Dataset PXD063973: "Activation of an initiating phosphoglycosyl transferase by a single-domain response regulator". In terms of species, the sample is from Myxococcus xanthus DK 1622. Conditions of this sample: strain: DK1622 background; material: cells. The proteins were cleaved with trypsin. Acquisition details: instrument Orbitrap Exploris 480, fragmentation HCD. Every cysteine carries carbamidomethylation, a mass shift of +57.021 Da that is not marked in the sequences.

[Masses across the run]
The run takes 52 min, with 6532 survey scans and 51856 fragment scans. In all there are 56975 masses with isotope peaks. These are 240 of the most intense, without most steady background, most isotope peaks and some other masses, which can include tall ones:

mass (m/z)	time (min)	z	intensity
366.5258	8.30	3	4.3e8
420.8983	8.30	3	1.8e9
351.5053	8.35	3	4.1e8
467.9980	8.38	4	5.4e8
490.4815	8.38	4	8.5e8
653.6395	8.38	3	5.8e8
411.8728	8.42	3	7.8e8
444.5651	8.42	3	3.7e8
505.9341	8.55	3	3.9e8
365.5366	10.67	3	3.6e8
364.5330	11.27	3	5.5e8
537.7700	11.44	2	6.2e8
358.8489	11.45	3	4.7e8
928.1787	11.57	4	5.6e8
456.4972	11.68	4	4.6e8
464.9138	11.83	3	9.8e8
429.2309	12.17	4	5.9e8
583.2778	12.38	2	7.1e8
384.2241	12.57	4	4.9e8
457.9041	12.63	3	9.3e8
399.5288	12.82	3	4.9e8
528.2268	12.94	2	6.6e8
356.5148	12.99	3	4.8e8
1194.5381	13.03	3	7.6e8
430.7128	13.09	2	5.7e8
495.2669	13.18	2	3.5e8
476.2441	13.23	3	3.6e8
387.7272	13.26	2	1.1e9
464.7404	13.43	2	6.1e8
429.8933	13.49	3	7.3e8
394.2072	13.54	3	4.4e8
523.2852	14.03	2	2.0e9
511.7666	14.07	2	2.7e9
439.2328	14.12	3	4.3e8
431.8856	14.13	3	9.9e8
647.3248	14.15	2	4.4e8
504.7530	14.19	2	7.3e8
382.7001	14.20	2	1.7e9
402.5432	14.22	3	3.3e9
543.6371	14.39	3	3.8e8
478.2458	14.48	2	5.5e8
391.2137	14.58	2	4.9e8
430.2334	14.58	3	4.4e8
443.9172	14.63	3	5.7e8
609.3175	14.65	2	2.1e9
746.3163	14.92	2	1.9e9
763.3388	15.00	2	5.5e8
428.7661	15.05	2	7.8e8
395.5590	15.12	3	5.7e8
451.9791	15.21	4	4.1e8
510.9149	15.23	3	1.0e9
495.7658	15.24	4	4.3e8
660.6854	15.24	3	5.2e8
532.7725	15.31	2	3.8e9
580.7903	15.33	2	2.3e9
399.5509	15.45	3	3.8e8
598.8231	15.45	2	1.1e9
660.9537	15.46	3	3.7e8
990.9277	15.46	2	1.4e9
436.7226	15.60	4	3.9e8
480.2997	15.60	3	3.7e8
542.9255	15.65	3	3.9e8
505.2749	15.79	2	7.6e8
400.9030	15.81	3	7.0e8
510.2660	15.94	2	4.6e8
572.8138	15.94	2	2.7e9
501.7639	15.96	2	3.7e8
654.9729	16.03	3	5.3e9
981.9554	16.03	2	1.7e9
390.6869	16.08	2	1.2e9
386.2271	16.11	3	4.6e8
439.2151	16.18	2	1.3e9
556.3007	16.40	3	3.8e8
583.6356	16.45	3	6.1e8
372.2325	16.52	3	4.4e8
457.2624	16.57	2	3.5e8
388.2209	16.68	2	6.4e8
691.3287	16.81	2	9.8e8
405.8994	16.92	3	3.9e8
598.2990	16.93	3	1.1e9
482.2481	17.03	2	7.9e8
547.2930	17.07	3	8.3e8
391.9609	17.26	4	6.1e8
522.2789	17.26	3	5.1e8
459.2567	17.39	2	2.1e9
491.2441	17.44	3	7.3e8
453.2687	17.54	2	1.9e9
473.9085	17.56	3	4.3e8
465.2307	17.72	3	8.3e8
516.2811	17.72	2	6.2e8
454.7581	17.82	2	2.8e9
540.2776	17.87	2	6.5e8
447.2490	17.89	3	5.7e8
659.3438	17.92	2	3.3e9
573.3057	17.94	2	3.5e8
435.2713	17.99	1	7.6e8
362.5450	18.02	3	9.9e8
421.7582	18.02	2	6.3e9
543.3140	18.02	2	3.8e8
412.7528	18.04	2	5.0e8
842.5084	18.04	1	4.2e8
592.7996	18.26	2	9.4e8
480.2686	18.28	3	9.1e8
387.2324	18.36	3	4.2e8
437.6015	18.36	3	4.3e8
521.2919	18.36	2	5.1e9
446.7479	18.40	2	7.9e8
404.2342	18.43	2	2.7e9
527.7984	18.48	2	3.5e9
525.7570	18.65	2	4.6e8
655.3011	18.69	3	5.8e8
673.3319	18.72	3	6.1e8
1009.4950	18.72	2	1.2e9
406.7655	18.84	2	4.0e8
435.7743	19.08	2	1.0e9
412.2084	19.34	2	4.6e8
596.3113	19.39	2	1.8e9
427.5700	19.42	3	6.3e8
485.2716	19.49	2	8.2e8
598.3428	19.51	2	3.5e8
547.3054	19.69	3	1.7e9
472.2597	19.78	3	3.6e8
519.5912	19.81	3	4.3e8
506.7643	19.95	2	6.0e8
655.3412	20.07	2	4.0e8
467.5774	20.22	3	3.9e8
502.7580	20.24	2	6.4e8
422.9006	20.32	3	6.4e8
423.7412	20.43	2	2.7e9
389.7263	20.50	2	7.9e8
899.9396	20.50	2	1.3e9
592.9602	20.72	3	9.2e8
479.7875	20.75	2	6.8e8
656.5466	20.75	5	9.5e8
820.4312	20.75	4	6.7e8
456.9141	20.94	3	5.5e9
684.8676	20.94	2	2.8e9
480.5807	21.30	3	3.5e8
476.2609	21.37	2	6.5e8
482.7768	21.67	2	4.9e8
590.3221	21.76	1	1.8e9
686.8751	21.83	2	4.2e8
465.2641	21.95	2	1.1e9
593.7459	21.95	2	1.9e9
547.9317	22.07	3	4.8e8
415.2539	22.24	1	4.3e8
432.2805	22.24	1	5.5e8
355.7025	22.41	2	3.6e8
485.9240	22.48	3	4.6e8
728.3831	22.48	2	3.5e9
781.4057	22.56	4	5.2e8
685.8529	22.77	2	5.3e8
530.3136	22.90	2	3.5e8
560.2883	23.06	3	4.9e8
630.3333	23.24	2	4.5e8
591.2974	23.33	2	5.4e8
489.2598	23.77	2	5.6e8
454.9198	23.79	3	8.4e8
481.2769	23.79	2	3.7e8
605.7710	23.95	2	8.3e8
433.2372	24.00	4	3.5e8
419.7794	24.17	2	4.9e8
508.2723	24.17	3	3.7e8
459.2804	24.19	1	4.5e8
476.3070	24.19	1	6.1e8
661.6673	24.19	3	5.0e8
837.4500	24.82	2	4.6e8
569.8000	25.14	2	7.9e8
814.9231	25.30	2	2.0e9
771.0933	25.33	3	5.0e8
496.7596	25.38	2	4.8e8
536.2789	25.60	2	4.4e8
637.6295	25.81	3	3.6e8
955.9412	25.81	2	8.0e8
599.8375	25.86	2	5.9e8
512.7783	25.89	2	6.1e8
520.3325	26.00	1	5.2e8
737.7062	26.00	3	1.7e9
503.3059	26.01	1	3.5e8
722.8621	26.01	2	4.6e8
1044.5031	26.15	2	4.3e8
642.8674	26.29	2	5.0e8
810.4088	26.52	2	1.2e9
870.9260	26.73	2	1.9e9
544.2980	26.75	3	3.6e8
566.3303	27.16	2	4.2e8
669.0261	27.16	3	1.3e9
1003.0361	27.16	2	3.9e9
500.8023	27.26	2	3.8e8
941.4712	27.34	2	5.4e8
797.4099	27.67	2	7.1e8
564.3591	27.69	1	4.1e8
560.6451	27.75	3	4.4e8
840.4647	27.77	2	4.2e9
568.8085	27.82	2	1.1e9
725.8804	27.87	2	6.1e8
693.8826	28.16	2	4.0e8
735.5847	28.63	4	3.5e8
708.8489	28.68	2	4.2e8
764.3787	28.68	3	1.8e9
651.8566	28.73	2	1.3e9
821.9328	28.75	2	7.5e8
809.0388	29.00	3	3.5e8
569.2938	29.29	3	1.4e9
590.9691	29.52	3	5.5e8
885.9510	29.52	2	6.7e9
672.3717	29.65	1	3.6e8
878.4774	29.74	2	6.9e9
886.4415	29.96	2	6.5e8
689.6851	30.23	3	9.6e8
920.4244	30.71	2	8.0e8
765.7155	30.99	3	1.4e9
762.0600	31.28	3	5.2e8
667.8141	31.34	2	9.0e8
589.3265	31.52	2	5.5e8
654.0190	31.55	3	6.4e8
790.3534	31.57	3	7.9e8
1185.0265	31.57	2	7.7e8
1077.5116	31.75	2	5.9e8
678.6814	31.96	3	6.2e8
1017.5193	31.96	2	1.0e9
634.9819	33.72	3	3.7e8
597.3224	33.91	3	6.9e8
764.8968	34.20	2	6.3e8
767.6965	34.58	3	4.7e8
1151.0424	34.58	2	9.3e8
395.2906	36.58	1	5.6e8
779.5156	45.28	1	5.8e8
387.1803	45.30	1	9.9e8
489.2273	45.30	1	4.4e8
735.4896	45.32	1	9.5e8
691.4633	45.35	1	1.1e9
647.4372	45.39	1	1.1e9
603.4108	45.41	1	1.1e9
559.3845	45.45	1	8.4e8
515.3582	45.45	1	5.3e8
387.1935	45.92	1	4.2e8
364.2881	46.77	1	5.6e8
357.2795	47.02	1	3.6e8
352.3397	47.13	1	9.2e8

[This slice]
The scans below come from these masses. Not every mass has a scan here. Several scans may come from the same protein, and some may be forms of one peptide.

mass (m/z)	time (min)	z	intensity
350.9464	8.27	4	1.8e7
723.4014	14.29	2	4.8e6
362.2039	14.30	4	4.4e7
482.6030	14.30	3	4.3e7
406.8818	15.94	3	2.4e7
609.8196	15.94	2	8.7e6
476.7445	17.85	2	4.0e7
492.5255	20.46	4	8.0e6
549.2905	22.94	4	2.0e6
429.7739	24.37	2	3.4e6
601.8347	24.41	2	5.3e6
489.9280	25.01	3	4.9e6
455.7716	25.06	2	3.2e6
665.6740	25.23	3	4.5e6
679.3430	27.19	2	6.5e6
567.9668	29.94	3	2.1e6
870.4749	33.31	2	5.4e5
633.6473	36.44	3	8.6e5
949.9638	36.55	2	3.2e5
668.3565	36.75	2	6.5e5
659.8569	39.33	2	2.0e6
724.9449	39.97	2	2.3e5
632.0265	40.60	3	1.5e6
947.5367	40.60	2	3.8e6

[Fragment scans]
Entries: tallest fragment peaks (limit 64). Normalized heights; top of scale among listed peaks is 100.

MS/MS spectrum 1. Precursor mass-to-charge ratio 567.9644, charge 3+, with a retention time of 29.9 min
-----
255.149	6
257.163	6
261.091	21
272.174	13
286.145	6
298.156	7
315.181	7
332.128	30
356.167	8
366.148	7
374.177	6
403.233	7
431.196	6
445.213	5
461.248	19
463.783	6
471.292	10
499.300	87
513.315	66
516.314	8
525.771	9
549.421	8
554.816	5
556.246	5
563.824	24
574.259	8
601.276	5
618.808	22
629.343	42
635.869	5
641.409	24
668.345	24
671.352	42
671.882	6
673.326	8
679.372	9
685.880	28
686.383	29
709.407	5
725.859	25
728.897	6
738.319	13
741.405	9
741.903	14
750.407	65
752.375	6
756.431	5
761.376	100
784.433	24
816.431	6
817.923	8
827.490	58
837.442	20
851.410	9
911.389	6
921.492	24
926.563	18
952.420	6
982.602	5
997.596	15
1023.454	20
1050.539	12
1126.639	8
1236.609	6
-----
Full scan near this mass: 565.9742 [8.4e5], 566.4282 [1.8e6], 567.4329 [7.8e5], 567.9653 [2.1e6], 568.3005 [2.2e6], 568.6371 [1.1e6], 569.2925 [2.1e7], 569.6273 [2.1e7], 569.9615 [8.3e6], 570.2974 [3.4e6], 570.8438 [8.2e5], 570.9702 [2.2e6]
Peptide: AMELMEAVWKPAVAR
Posterior probability: 99%
Labelled peaks:
257.163	y5++
261.091	int(ME)
315.181	int(WK)
332.128	b3
356.167	int(MEL-H2O)
374.177	int(MEL)
431.196	int(MEAV)
445.213	b4
463.783	y8++
499.300	y9++
513.315	y5
554.816	y10-H2O++
563.824	y10++
629.343	y11++
641.409	y6
685.880	y12++
686.383	y12++ isotope
741.405	y13-H2O++
741.903	y13-H2O++ isotope
750.407	y13++
827.490	y7
926.563	y8
997.596	y9
1126.639	y10

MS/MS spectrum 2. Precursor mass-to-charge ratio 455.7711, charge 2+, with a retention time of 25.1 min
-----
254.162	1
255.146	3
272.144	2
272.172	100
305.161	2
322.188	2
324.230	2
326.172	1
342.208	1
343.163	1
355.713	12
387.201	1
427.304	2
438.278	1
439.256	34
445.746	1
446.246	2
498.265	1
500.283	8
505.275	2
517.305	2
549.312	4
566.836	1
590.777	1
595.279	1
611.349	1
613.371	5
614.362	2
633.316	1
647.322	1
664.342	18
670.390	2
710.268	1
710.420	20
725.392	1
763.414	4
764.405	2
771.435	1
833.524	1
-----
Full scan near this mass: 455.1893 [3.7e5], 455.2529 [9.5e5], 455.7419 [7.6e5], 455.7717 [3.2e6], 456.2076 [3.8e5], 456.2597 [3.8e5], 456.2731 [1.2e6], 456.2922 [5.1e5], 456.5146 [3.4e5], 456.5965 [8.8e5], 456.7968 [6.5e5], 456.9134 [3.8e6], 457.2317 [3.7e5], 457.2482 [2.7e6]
Peptide: SLPILDPR
Posterior probability: 99%
Labelled peaks:
254.162	y2-H2O
255.146	y2-NH3
272.172	y2
324.230	int(LPI)
326.172	int(LDP)
355.713	y6++
387.201	y3
439.256	int(PILD)
500.283	y4
613.371	y5
710.420	y6

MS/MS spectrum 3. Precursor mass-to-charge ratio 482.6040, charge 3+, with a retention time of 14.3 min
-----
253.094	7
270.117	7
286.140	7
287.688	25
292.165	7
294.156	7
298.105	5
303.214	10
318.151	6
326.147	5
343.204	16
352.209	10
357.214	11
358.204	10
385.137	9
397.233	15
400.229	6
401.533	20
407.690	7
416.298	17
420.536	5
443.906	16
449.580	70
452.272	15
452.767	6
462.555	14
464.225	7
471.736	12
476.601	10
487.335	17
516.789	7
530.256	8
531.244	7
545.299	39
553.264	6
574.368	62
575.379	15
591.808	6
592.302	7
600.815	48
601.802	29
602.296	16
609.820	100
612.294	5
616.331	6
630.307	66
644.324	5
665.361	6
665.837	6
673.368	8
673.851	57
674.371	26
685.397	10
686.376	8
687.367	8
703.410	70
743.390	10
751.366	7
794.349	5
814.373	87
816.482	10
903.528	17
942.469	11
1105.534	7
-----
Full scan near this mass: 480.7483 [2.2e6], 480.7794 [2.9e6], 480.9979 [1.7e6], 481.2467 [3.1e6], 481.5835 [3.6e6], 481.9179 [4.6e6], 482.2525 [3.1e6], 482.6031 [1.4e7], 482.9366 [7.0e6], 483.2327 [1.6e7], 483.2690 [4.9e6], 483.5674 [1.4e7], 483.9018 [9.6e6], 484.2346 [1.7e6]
Peptide: VKEGESIESALKR
Posterior probability: 99%
Labelled peaks:
287.688	y5++
303.214	y2
343.204	y6-H2O++
352.209	y6++
357.214	b3
416.298	y3
449.580	y12+++
476.601	parent-H2O+++
487.335	y4
516.789	y9++
545.299	y10++
574.368	y5
600.815	y11-H2O++
609.820	y11++
612.294	b6-H2O
630.307	b6
665.361	y12-NH3++
685.397	y6-H2O
703.410	y6
743.390	b7
903.528	y8
Likely co-fragmented peptide: TSGPYKPDTYRY [z=3] - y4 602.296, y6 814.373, y7 942.469, y8 1105.534

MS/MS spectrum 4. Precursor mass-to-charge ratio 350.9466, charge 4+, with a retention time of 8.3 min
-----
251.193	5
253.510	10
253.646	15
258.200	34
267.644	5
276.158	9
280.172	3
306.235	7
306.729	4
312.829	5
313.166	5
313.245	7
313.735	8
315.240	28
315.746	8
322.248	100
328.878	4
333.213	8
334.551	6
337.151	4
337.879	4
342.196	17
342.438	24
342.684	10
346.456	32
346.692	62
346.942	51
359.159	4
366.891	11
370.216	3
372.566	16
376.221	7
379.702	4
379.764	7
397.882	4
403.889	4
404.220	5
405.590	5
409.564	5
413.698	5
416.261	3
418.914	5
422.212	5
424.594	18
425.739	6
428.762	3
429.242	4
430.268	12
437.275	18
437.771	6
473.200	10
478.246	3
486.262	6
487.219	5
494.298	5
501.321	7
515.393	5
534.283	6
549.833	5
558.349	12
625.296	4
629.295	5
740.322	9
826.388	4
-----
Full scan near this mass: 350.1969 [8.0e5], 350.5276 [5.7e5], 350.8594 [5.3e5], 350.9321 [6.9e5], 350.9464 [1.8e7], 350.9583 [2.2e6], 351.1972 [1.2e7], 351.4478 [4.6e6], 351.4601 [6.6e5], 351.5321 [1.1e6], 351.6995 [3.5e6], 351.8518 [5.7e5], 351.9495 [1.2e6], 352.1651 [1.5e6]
Peptide: KREHYEKPSVK
Posterior probability: 90%
Labelled peaks:
267.644	b4-NH3++
276.158	b4++
333.213	y3
346.692	parent-NH3++++
346.942	parent-NH3++++ isotope
413.698	b6-NH3++
422.212	b6++
425.739	y7++
430.268	y4
486.262	b7++
534.283	b4-NH3
826.388	b6-NH3

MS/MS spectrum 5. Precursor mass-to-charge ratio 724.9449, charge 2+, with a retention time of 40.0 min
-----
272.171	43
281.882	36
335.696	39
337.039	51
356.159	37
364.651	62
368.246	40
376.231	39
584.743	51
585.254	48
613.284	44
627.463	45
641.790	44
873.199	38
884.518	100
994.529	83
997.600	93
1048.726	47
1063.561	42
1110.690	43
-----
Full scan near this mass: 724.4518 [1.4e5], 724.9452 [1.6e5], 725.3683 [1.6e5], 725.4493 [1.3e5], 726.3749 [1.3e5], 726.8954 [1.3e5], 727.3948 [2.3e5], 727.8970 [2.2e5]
Peptide: GAPLLLVTDLALPR
Posterior probability: 90%
Labelled peaks:
272.171	y2
884.518	y8
997.600	y9
1110.690	y10

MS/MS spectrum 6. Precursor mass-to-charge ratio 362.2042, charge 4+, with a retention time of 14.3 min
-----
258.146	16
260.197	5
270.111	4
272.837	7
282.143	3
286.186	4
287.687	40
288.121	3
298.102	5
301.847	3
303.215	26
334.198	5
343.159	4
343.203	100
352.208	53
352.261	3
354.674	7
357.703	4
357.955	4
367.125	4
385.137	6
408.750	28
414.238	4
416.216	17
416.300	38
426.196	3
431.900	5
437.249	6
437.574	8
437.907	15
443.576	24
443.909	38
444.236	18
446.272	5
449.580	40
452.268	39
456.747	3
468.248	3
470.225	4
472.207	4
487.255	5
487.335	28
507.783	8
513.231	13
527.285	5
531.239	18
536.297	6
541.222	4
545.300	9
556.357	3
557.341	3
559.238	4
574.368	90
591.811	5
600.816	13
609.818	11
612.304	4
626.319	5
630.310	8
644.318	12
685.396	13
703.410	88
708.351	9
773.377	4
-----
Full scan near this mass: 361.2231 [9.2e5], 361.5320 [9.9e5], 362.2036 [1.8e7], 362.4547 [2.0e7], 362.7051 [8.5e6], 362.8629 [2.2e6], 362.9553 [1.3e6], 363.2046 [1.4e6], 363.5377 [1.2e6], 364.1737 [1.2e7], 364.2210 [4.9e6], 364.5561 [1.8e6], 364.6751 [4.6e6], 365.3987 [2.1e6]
The same neutral mass as scan 3, at another charge and at about the same time. Shared peaks include that scan's y4, y5, y5++, y6, y6++, y10++, y11++ and y12+++.
Peptide: VKEGESIESALKR
Posterior probability: 99%
Labelled peaks:
258.146	int(KE)
270.111	int(ESA-H2O)
272.837	y7+++
286.186	y2-NH3
287.687	y5++
288.121	int(ESA)
301.847	y8+++
303.215	y2
343.203	y6-H2O++
352.208	y6++
357.703	parent-H2O++++
357.955	parent-H2O++++ isotope
408.750	y7++
414.238	b4
416.300	y3
449.580	y12+++
452.268	y8++
487.335	y4
507.783	y9-H2O++
536.297	y10-H2O++
545.300	y10++
556.357	y5-H2O
557.341	y5-NH3
574.368	y5
600.816	y11-H2O++
609.818	y11++
612.304	b6-H2O
630.310	b6
685.396	y6-H2O
703.410	y6

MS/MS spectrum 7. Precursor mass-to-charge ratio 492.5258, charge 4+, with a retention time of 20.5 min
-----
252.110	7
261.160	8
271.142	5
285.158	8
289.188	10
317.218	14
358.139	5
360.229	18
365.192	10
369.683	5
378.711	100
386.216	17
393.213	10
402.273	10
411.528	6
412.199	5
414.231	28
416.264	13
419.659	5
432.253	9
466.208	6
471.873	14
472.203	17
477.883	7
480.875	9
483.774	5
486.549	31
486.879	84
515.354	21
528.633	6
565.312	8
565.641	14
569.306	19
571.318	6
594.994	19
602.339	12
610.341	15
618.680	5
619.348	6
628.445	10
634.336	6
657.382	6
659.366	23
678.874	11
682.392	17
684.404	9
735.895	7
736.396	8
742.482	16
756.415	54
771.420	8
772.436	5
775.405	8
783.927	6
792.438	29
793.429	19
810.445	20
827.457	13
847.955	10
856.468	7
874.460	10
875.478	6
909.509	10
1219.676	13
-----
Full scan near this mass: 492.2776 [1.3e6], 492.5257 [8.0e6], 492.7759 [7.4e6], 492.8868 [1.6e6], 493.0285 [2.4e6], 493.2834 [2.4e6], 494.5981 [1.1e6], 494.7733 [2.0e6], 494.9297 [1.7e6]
Peptide: LAAQLNHPNVVQIHDLGK
Posterior probability: 99%
Labelled peaks:
271.142	int(AAQ)
285.158	y5++
317.218	y3
365.192	int(LNH)
414.231	y4-H2O
432.253	y4
528.633	y14+++
569.306	y5
571.318	y15+++
594.994	y16+++
610.341	y11++
618.680	y17+++
634.336	b12-H2O++
678.874	y12++
682.392	y6
735.895	y13++
736.396	y13++ isotope
783.927	y14-NH3++
792.438	y14++
793.429	y7-NH3
810.445	y7
827.457	b8-H2O
847.955	y15-NH3++
856.468	y15++
909.509	y8
1219.676	y11

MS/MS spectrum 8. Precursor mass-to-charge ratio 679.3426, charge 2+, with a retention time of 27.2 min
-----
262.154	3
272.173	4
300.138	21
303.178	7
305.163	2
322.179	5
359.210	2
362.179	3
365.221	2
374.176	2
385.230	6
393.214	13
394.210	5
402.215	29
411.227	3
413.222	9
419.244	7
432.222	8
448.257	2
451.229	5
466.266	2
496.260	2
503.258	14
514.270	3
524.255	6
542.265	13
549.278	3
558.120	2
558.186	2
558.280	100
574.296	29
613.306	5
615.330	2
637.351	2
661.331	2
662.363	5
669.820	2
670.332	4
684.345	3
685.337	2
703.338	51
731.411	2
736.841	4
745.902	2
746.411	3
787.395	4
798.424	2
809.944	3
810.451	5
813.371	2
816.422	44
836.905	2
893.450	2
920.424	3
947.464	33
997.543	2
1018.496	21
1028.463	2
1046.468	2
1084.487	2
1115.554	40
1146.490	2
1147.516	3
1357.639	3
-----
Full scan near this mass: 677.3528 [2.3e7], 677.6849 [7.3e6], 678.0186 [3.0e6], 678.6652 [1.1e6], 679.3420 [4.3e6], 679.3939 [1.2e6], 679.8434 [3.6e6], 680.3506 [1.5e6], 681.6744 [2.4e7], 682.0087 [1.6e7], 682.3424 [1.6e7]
Peptide: ELPAMLEAAEAGR
Posterior probability: 99%
Labelled peaks:
300.138	int(PAM)
303.178	y3
322.179	b3-H2O
374.176	int(MLE)
393.214	b4-H2O
411.227	b4
413.222	int(LPAM)
432.222	y4
503.258	y5
514.270	a5
524.255	b5-H2O
542.265	b5
549.278	y11-H2O++
558.280	y11++
574.296	y6
613.306	int(PAMLEA)
703.338	y7
816.422	y8
947.464	y9
1018.496	y10
1115.554	y11

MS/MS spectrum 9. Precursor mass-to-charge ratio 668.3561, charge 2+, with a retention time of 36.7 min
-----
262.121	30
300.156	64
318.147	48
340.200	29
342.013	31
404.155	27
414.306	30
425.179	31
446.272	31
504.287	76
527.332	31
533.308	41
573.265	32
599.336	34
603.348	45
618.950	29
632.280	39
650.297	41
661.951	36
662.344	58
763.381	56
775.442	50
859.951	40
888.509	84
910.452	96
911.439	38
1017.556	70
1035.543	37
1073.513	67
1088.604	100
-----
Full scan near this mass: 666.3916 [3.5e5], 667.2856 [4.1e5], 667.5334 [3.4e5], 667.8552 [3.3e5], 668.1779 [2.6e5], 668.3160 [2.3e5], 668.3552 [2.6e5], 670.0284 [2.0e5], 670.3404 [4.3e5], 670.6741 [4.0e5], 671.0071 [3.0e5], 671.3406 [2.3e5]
Peptide: M(ox)VAELLESWLK picked at isotope +1
Posterior probability: 99%
Labelled peaks:
300.156	int(VAE)
318.147	b3
446.272	y3
533.308	y4
662.344	y5
775.442	y6
888.509	y7
1017.556	y8
1088.604	y9

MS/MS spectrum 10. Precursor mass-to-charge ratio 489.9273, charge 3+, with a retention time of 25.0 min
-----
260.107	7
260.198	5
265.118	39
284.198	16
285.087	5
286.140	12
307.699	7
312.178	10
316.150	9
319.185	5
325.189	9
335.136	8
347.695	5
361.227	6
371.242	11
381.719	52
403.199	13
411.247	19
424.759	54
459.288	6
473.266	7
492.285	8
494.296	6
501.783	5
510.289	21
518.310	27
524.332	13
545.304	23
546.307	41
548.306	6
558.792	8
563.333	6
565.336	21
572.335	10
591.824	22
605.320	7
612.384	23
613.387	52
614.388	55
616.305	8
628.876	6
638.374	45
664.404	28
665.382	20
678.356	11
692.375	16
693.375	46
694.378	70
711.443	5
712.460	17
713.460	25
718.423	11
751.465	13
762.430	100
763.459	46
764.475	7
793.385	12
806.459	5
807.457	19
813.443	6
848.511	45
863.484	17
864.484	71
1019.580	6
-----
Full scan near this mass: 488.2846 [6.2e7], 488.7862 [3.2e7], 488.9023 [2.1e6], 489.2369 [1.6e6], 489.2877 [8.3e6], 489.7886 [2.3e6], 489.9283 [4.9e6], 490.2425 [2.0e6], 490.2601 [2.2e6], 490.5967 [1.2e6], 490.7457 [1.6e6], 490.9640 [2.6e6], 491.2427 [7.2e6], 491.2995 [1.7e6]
Peptide: GDLYGNPLNIVHR
Posterior probability: 99%
Labelled peaks:
286.140	b3
312.178	y2
325.189	int(NPL)
335.136	int(YGN)
411.247	y3
424.759	y7++
473.266	y8-NH3++
501.783	y9-NH3++
510.289	y9++
524.332	y4
591.824	y10++
638.374	y5
751.465	y6
848.511	y7
1019.580	y9

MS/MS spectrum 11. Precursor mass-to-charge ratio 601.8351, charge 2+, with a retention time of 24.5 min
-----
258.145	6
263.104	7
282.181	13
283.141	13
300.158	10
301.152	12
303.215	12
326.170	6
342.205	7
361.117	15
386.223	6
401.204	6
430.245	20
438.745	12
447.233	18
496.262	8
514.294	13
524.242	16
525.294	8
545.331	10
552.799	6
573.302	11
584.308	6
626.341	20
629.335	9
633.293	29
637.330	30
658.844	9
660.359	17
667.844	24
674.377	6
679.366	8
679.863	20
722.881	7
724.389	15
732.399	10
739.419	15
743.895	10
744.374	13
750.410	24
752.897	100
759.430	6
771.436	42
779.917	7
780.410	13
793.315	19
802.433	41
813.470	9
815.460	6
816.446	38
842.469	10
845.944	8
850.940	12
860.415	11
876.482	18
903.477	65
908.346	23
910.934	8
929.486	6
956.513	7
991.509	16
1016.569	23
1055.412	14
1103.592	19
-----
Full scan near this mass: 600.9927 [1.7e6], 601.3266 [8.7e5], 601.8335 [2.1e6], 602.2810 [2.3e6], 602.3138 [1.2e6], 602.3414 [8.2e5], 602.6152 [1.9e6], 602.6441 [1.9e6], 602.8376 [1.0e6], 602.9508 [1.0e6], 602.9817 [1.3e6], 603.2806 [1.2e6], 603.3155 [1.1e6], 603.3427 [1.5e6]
Peptide: VSLSGVDGLEVK
Posterior probability: 99%
Labelled peaks:
282.181	b3-H2O
525.294	b6-H2O
545.331	y5
660.359	y6
759.430	y7
816.446	y8
903.477	y9
1016.569	y10
1103.592	y11
Likely co-fragmented peptide: NSVGLETLDHLTHNVR [z=3] - b3 301.152, y5 626.341, y6 739.419, y7 876.482, y8 991.509

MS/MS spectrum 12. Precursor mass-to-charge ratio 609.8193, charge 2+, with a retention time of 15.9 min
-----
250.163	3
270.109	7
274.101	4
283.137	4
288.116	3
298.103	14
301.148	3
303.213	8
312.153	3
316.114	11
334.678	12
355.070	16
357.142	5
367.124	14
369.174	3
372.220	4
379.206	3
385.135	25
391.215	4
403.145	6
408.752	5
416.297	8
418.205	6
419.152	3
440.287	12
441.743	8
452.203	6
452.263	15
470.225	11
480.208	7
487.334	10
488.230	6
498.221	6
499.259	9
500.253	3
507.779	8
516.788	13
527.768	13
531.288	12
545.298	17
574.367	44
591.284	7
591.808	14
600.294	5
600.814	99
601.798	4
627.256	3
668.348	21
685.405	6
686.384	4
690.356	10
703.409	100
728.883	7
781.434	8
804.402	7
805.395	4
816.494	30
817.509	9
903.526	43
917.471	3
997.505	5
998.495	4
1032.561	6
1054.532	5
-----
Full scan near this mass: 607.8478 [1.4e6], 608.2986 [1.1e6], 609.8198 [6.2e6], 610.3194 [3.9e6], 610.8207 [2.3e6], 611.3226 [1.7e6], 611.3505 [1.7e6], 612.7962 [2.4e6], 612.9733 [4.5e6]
Relative to scan 6, this peptide measures about 227.16 Da lighter. Shared peaks include scan 6's y2, y3, y4, y5, y6, y7++, y8++ and y10++. Moved by the same mass: scan 6's b6 to 403.145 (b4 here).
Peptide: EGESIESALKR
Posterior probability: 99%
Labelled peaks:
274.101	int(GES)
288.116	a3
298.103	b3-H2O
303.213	y2
316.114	b3
385.135	b4-H2O
403.145	b4
408.752	y7++
416.297	y3
452.263	y8++
487.334	y4
498.221	b5-H2O
507.779	y9-H2O++
516.788	y9++
545.298	y10++
574.367	y5
600.814	parent-H2O++
627.256	b6-H2O
686.384	y6-NH3
703.409	y6
816.494	y7
903.526	y8
1032.561	y9

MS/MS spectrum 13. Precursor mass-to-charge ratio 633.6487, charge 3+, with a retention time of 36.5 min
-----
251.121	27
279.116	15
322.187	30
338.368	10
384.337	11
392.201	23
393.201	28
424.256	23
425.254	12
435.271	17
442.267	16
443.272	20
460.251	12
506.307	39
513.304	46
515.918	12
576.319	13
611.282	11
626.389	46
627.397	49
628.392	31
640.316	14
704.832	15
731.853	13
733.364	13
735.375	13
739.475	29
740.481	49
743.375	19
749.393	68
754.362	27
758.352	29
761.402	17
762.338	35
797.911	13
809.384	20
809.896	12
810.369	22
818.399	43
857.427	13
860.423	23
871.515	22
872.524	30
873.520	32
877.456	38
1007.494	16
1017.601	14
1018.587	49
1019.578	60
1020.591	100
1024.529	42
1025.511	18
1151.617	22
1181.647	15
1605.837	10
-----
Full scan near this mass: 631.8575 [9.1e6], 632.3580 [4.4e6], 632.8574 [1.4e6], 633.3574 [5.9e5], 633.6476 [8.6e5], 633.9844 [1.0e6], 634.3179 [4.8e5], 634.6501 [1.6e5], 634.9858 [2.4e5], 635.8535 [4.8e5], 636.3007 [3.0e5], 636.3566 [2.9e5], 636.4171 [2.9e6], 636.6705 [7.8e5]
Peptide: LAAFDDEIFQNEALFR
Posterior probability: 90%
Labelled peaks:
322.187	y2
435.271	y3
506.307	y4
749.393	y6
762.338	b7
860.423	y7-NH3
877.456	y7
1007.494	y8-NH3
1024.529	y8

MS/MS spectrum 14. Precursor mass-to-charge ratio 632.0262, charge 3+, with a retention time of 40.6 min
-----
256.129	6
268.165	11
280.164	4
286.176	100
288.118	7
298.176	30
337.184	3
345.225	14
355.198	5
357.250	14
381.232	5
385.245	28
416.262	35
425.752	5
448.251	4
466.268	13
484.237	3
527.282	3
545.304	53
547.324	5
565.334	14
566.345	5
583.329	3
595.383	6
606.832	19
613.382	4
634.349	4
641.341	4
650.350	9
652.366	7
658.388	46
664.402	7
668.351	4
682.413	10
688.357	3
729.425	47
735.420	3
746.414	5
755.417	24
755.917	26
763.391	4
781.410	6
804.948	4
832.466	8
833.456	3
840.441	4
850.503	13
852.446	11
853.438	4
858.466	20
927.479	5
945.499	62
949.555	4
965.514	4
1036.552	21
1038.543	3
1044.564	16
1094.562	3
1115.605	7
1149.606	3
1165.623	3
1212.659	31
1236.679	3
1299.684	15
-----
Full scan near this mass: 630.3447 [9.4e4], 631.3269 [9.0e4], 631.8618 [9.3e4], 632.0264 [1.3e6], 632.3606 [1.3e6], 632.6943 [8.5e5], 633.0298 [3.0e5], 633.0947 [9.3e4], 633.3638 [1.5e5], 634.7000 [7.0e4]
Peptide: TLAVPLSPAVSEALEAVAR
Posterior probability: 99%
Labelled peaks:
256.129	int(SPA)
268.165	b3-H2O
280.164	int(PLS-H2O)
286.176	b3
288.118	int(SEA)
298.176	int(PLS)
345.225	y3
355.198	int(SPAV)
357.250	a4
385.245	b4
416.262	y4
466.268	int(PLSPA)
484.237	int(PAVSE)
545.304	y5
565.334	int(PLSPAV)
595.383	b6
606.832	y12++
641.341	y13-H2O++
650.350	y13++
658.388	y6
664.402	b7-H2O
682.413	b7
729.425	y7
746.414	y15-H2O++
755.417	y15++
755.917	y15++ isotope
804.948	y16++
850.503	b9
858.466	y8
945.499	y9
1044.564	y10
1115.605	y11
1212.659	y12
1236.679	b13
1299.684	y13

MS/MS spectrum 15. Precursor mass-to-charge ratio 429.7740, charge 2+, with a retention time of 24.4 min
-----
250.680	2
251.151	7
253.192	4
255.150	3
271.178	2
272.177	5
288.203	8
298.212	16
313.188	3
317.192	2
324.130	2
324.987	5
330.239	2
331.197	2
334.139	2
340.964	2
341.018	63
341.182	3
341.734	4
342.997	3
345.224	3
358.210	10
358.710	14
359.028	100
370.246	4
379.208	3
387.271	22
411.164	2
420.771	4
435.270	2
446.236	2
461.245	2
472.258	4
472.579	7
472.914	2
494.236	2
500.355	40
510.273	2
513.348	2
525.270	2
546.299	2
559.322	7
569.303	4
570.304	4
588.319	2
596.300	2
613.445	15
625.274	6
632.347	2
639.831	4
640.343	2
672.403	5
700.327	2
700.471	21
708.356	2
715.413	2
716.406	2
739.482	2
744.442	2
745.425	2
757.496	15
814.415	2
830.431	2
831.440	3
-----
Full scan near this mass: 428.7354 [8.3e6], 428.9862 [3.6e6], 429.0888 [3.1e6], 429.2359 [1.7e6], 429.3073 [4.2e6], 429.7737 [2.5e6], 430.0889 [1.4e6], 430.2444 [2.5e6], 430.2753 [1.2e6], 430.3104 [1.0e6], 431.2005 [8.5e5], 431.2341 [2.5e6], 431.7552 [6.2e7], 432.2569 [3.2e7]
Peptide: TGSLLVLR
Posterior probability: 99%
Labelled peaks:
250.680	y4++
271.178	y2-NH3
288.203	y2
341.182	b4-H2O
341.734	y6-H2O++
370.246	y3-NH3
387.271	y3
420.771	parent-H2O++
500.355	y4
613.445	y5
700.471	y6
739.482	y7-H2O
757.496	y7
Likely co-fragmented peptide: AILHADFLDVRPTDK [z=4] - b3 298.212, b4 435.270, y6 715.413, y7 830.431

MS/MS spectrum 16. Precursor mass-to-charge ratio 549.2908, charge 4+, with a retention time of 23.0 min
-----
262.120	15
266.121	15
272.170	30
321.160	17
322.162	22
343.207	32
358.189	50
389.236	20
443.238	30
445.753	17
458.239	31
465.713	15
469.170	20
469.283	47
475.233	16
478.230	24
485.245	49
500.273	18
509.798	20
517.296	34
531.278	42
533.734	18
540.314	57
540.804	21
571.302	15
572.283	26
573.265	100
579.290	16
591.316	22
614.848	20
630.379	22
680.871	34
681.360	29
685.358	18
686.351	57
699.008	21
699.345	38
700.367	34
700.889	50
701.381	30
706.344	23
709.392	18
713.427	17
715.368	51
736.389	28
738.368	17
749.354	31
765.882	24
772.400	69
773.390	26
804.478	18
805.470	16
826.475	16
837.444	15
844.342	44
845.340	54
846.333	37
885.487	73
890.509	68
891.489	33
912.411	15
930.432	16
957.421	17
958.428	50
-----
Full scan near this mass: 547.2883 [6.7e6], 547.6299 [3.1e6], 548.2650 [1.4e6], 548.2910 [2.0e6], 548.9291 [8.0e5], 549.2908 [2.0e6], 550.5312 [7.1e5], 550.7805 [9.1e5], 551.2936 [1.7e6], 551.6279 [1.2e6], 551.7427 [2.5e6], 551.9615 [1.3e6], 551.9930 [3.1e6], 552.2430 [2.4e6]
Peptide: AKYDLDQNEVKPYLQLEK
Posterior probability: 99%
Labelled peaks:
389.236	y3
445.753	y7++
465.713	b8-H2O++
478.230	b4
500.273	y4-NH3
509.798	y8++
517.296	y4
591.316	b5
614.848	y10-H2O++
630.379	y5
680.871	y11++
706.344	b6
736.389	y12-NH3++
890.509	y7
930.432	b8-H2O
Likely co-fragmented peptide: AGGHFGEMGLIDNAPR [z=3] - y2 272.170, y3 343.207, y6 685.358, b9 844.342, b10 957.421

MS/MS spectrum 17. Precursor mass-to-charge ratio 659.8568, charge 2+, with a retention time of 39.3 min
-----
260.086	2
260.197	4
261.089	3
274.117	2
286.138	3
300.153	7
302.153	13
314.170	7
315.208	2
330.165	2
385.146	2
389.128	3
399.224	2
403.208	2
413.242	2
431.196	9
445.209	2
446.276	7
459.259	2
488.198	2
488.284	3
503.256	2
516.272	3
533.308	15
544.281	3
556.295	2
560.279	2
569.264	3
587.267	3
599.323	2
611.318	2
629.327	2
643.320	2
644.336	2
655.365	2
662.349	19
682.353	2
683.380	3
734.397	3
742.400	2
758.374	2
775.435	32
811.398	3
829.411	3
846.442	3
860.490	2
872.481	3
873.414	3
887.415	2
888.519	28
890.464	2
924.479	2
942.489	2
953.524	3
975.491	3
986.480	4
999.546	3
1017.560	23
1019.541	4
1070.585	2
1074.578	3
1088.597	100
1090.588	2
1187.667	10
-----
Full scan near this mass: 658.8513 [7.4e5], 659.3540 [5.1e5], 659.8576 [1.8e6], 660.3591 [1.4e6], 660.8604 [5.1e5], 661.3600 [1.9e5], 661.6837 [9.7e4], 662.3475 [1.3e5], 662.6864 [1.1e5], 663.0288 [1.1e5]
Peptide: MVAELLESWLK
Posterior probability: 99%
Labelled peaks:
260.197	y2
274.117	int(SW)
300.153	int(VAE)
302.153	b3
314.170	int(AEL)
330.165	int(LES)
413.242	int(VAEL)
431.196	b4
446.276	y3
533.308	y4
544.281	b5
644.336	y5-H2O
662.349	y5
775.435	y6
888.519	y7
999.546	y8-H2O
1017.560	y8
1070.585	y9-H2O
1088.597	y9
1187.667	y10

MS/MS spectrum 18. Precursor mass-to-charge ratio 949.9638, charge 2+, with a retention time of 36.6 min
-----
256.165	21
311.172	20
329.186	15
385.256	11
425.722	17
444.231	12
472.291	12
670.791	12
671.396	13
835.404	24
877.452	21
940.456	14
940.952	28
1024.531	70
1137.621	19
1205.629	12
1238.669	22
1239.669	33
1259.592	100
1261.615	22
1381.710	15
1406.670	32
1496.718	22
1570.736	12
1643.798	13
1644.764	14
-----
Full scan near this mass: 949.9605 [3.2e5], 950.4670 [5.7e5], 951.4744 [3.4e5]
Peptide: LAAFDDEIFQNEALFR
Posterior probability: 90%
Labelled peaks:
256.165	b3
877.452	y7
940.952	parent-H2O++
1024.531	y8
1137.621	y9
1381.710	y11
1496.718	y12
1643.798	y13

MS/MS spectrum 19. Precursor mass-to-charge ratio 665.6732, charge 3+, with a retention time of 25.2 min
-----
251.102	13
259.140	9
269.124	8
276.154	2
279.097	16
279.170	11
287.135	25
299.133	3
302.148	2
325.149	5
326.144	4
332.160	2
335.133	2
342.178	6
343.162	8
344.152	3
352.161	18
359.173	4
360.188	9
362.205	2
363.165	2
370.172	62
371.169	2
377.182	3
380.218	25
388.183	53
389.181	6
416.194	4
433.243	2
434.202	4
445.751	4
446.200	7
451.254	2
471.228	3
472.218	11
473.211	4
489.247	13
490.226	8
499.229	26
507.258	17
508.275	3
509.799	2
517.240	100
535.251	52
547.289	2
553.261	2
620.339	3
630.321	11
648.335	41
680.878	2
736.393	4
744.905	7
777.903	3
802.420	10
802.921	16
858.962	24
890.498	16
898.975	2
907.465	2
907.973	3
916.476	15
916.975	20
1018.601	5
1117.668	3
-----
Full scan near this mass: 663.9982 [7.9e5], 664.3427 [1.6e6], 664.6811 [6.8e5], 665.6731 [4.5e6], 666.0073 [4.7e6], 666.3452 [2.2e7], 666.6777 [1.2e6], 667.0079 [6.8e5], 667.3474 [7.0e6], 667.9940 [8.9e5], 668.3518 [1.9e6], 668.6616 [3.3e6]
Compared with scan 16, this peptide measures about 199.14 Da lighter. Shared peaks include scan 16's y7, y7++, y8++ and y11++. Moved by the same mass: that scan's b4 to 279.097 (b2 here).
Peptide: YDLDQNEVKPYLQLEK
Posterior probability: 99%
Labelled peaks:
251.102	a2
276.154	y2
279.097	b2
445.751	y7++
509.799	y8++
553.261	b9++
680.878	y11++
736.393	y12-NH3++
744.905	y12++
802.420	y13++
802.921	y13++ isotope
858.962	y14++
890.498	y7
907.465	y15-H2O++
907.973	y15-H2O++ isotope
916.476	y15++
916.975	y15++ isotope
1018.601	y8
1117.668	y9

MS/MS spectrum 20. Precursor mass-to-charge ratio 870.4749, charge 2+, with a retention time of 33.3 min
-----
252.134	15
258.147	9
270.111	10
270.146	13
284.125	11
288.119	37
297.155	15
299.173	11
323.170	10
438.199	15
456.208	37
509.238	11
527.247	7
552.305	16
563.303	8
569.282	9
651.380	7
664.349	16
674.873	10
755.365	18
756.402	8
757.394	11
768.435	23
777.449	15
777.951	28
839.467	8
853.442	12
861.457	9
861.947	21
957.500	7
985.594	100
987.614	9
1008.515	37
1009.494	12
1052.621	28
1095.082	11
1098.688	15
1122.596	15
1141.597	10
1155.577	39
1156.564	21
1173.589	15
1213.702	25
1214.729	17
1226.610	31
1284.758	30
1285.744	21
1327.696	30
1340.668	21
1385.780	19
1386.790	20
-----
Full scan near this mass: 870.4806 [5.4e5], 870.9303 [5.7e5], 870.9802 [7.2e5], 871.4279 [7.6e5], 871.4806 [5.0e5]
Peptide: ADPATADIPVIIISSEK
Posterior probability: 99%
Labelled peaks:
252.134	int(PAT-H2O)
258.147	y2-H2O
270.111	int(TAD-H2O)
270.146	int(PAT)
284.125	b3
288.119	int(TAD)
438.199	b5-H2O
456.208	b5
509.238	b6-H2O
527.247	b6
563.303	y5
755.365	b8
768.435	y15-H2O++
777.449	y15++
777.951	y15++ isotope
861.457	parent-H2O++
861.947	parent-NH3++
985.594	y9
1098.688	y10
1213.702	y11
1284.758	y12
1385.780	y13
1386.790	y13 isotope

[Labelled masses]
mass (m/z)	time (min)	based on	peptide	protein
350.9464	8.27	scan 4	KREHYEKPSVK	rpsU
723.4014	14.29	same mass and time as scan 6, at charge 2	VKEGESIESALKR	rpsU
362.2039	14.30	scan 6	VKEGESIESALKR	rpsU
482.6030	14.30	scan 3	VKEGESIESALKR	rpsU
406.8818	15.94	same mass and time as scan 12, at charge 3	EGESIESALKR	rpsU
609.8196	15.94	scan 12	EGESIESALKR	rpsU
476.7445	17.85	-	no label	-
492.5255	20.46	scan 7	LAAQLNHPNVVQIHDLGK	Serine/threonine protein kinase (Q1D253)
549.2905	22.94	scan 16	AKYDLDQNEVKPYLQLEK	dcp
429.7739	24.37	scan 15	TGSLLVLR	Response regulator/chemotaxis protein CheW (Q1CZK6)
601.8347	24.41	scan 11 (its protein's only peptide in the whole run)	VSLSGVDGLEVK	Lipoprotein (Q1DA26) (rests on one peptide)
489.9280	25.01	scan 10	GDLYGNPLNIVHR	Serine/threonine protein kinase (Q1D253)
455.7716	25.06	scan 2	SLPILDPR	Response regulator/chemotaxis protein CheW (Q1CZK6)
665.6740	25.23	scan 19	YDLDQNEVKPYLQLEK	dcp
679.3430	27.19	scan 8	ELPAMLEAAEAGR	Response regulator/chemotaxis protein CheW (Q1CZK6)
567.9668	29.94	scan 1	AMELMEAVWKPAVAR	dcp
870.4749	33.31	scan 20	ADPATADIPVIIISSEK	Response regulator/chemotaxis protein CheW (Q1CZK6)
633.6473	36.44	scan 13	LAAFDDEIFQNEALFR	dcp
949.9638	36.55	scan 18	LAAFDDEIFQNEALFR	dcp
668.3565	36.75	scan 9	M(ox)VAELLESWLK picked at isotope +1	Serine/threonine protein kinase (Q1D253)
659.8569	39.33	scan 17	MVAELLESWLK	Serine/threonine protein kinase (Q1D253)
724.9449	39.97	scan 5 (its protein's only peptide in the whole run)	GAPLLLVTDLALPR	Response regulator (Q1D4J1) (rests on one peptide)
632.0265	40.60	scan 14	TLAVPLSPAVSEALEAVAR	Serine/threonine protein kinase (Q1D253)
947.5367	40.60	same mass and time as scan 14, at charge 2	TLAVPLSPAVSEALEAVAR	Serine/threonine protein kinase (Q1D253)

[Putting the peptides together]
- Scans 1, 13, 16, 18 and 19: 4 peptides of Peptidyl-dipeptidase Dcp (dcp, Q1DA16). These scans cover residues 143-158, 341-355 and 391-408 of its 737 residues.
- Scans 2, 8, 15 and 20: 4 peptides of Response regulator/chemotaxis protein CheW (MXAN_6032, Q1CZK6). These scans cover residues 70-86, 127-134, 257-264 and 274-286 of its 288 residues.
- Scans 3, 4, 6 and 12: 3 peptides of Small ribosomal subunit protein bS21 (rpsU, Q1D1W9). These scans cover residues 6-18 and 34-44 of its 64 residues.
- Scans 7, 9, 10, 14 and 17: 4 peptides of Serine/threonine protein kinase (MXAN_5116, Q1D253). These scans cover residues 70-87, 141-153, 369-387 and 396-406 of its 408 residues.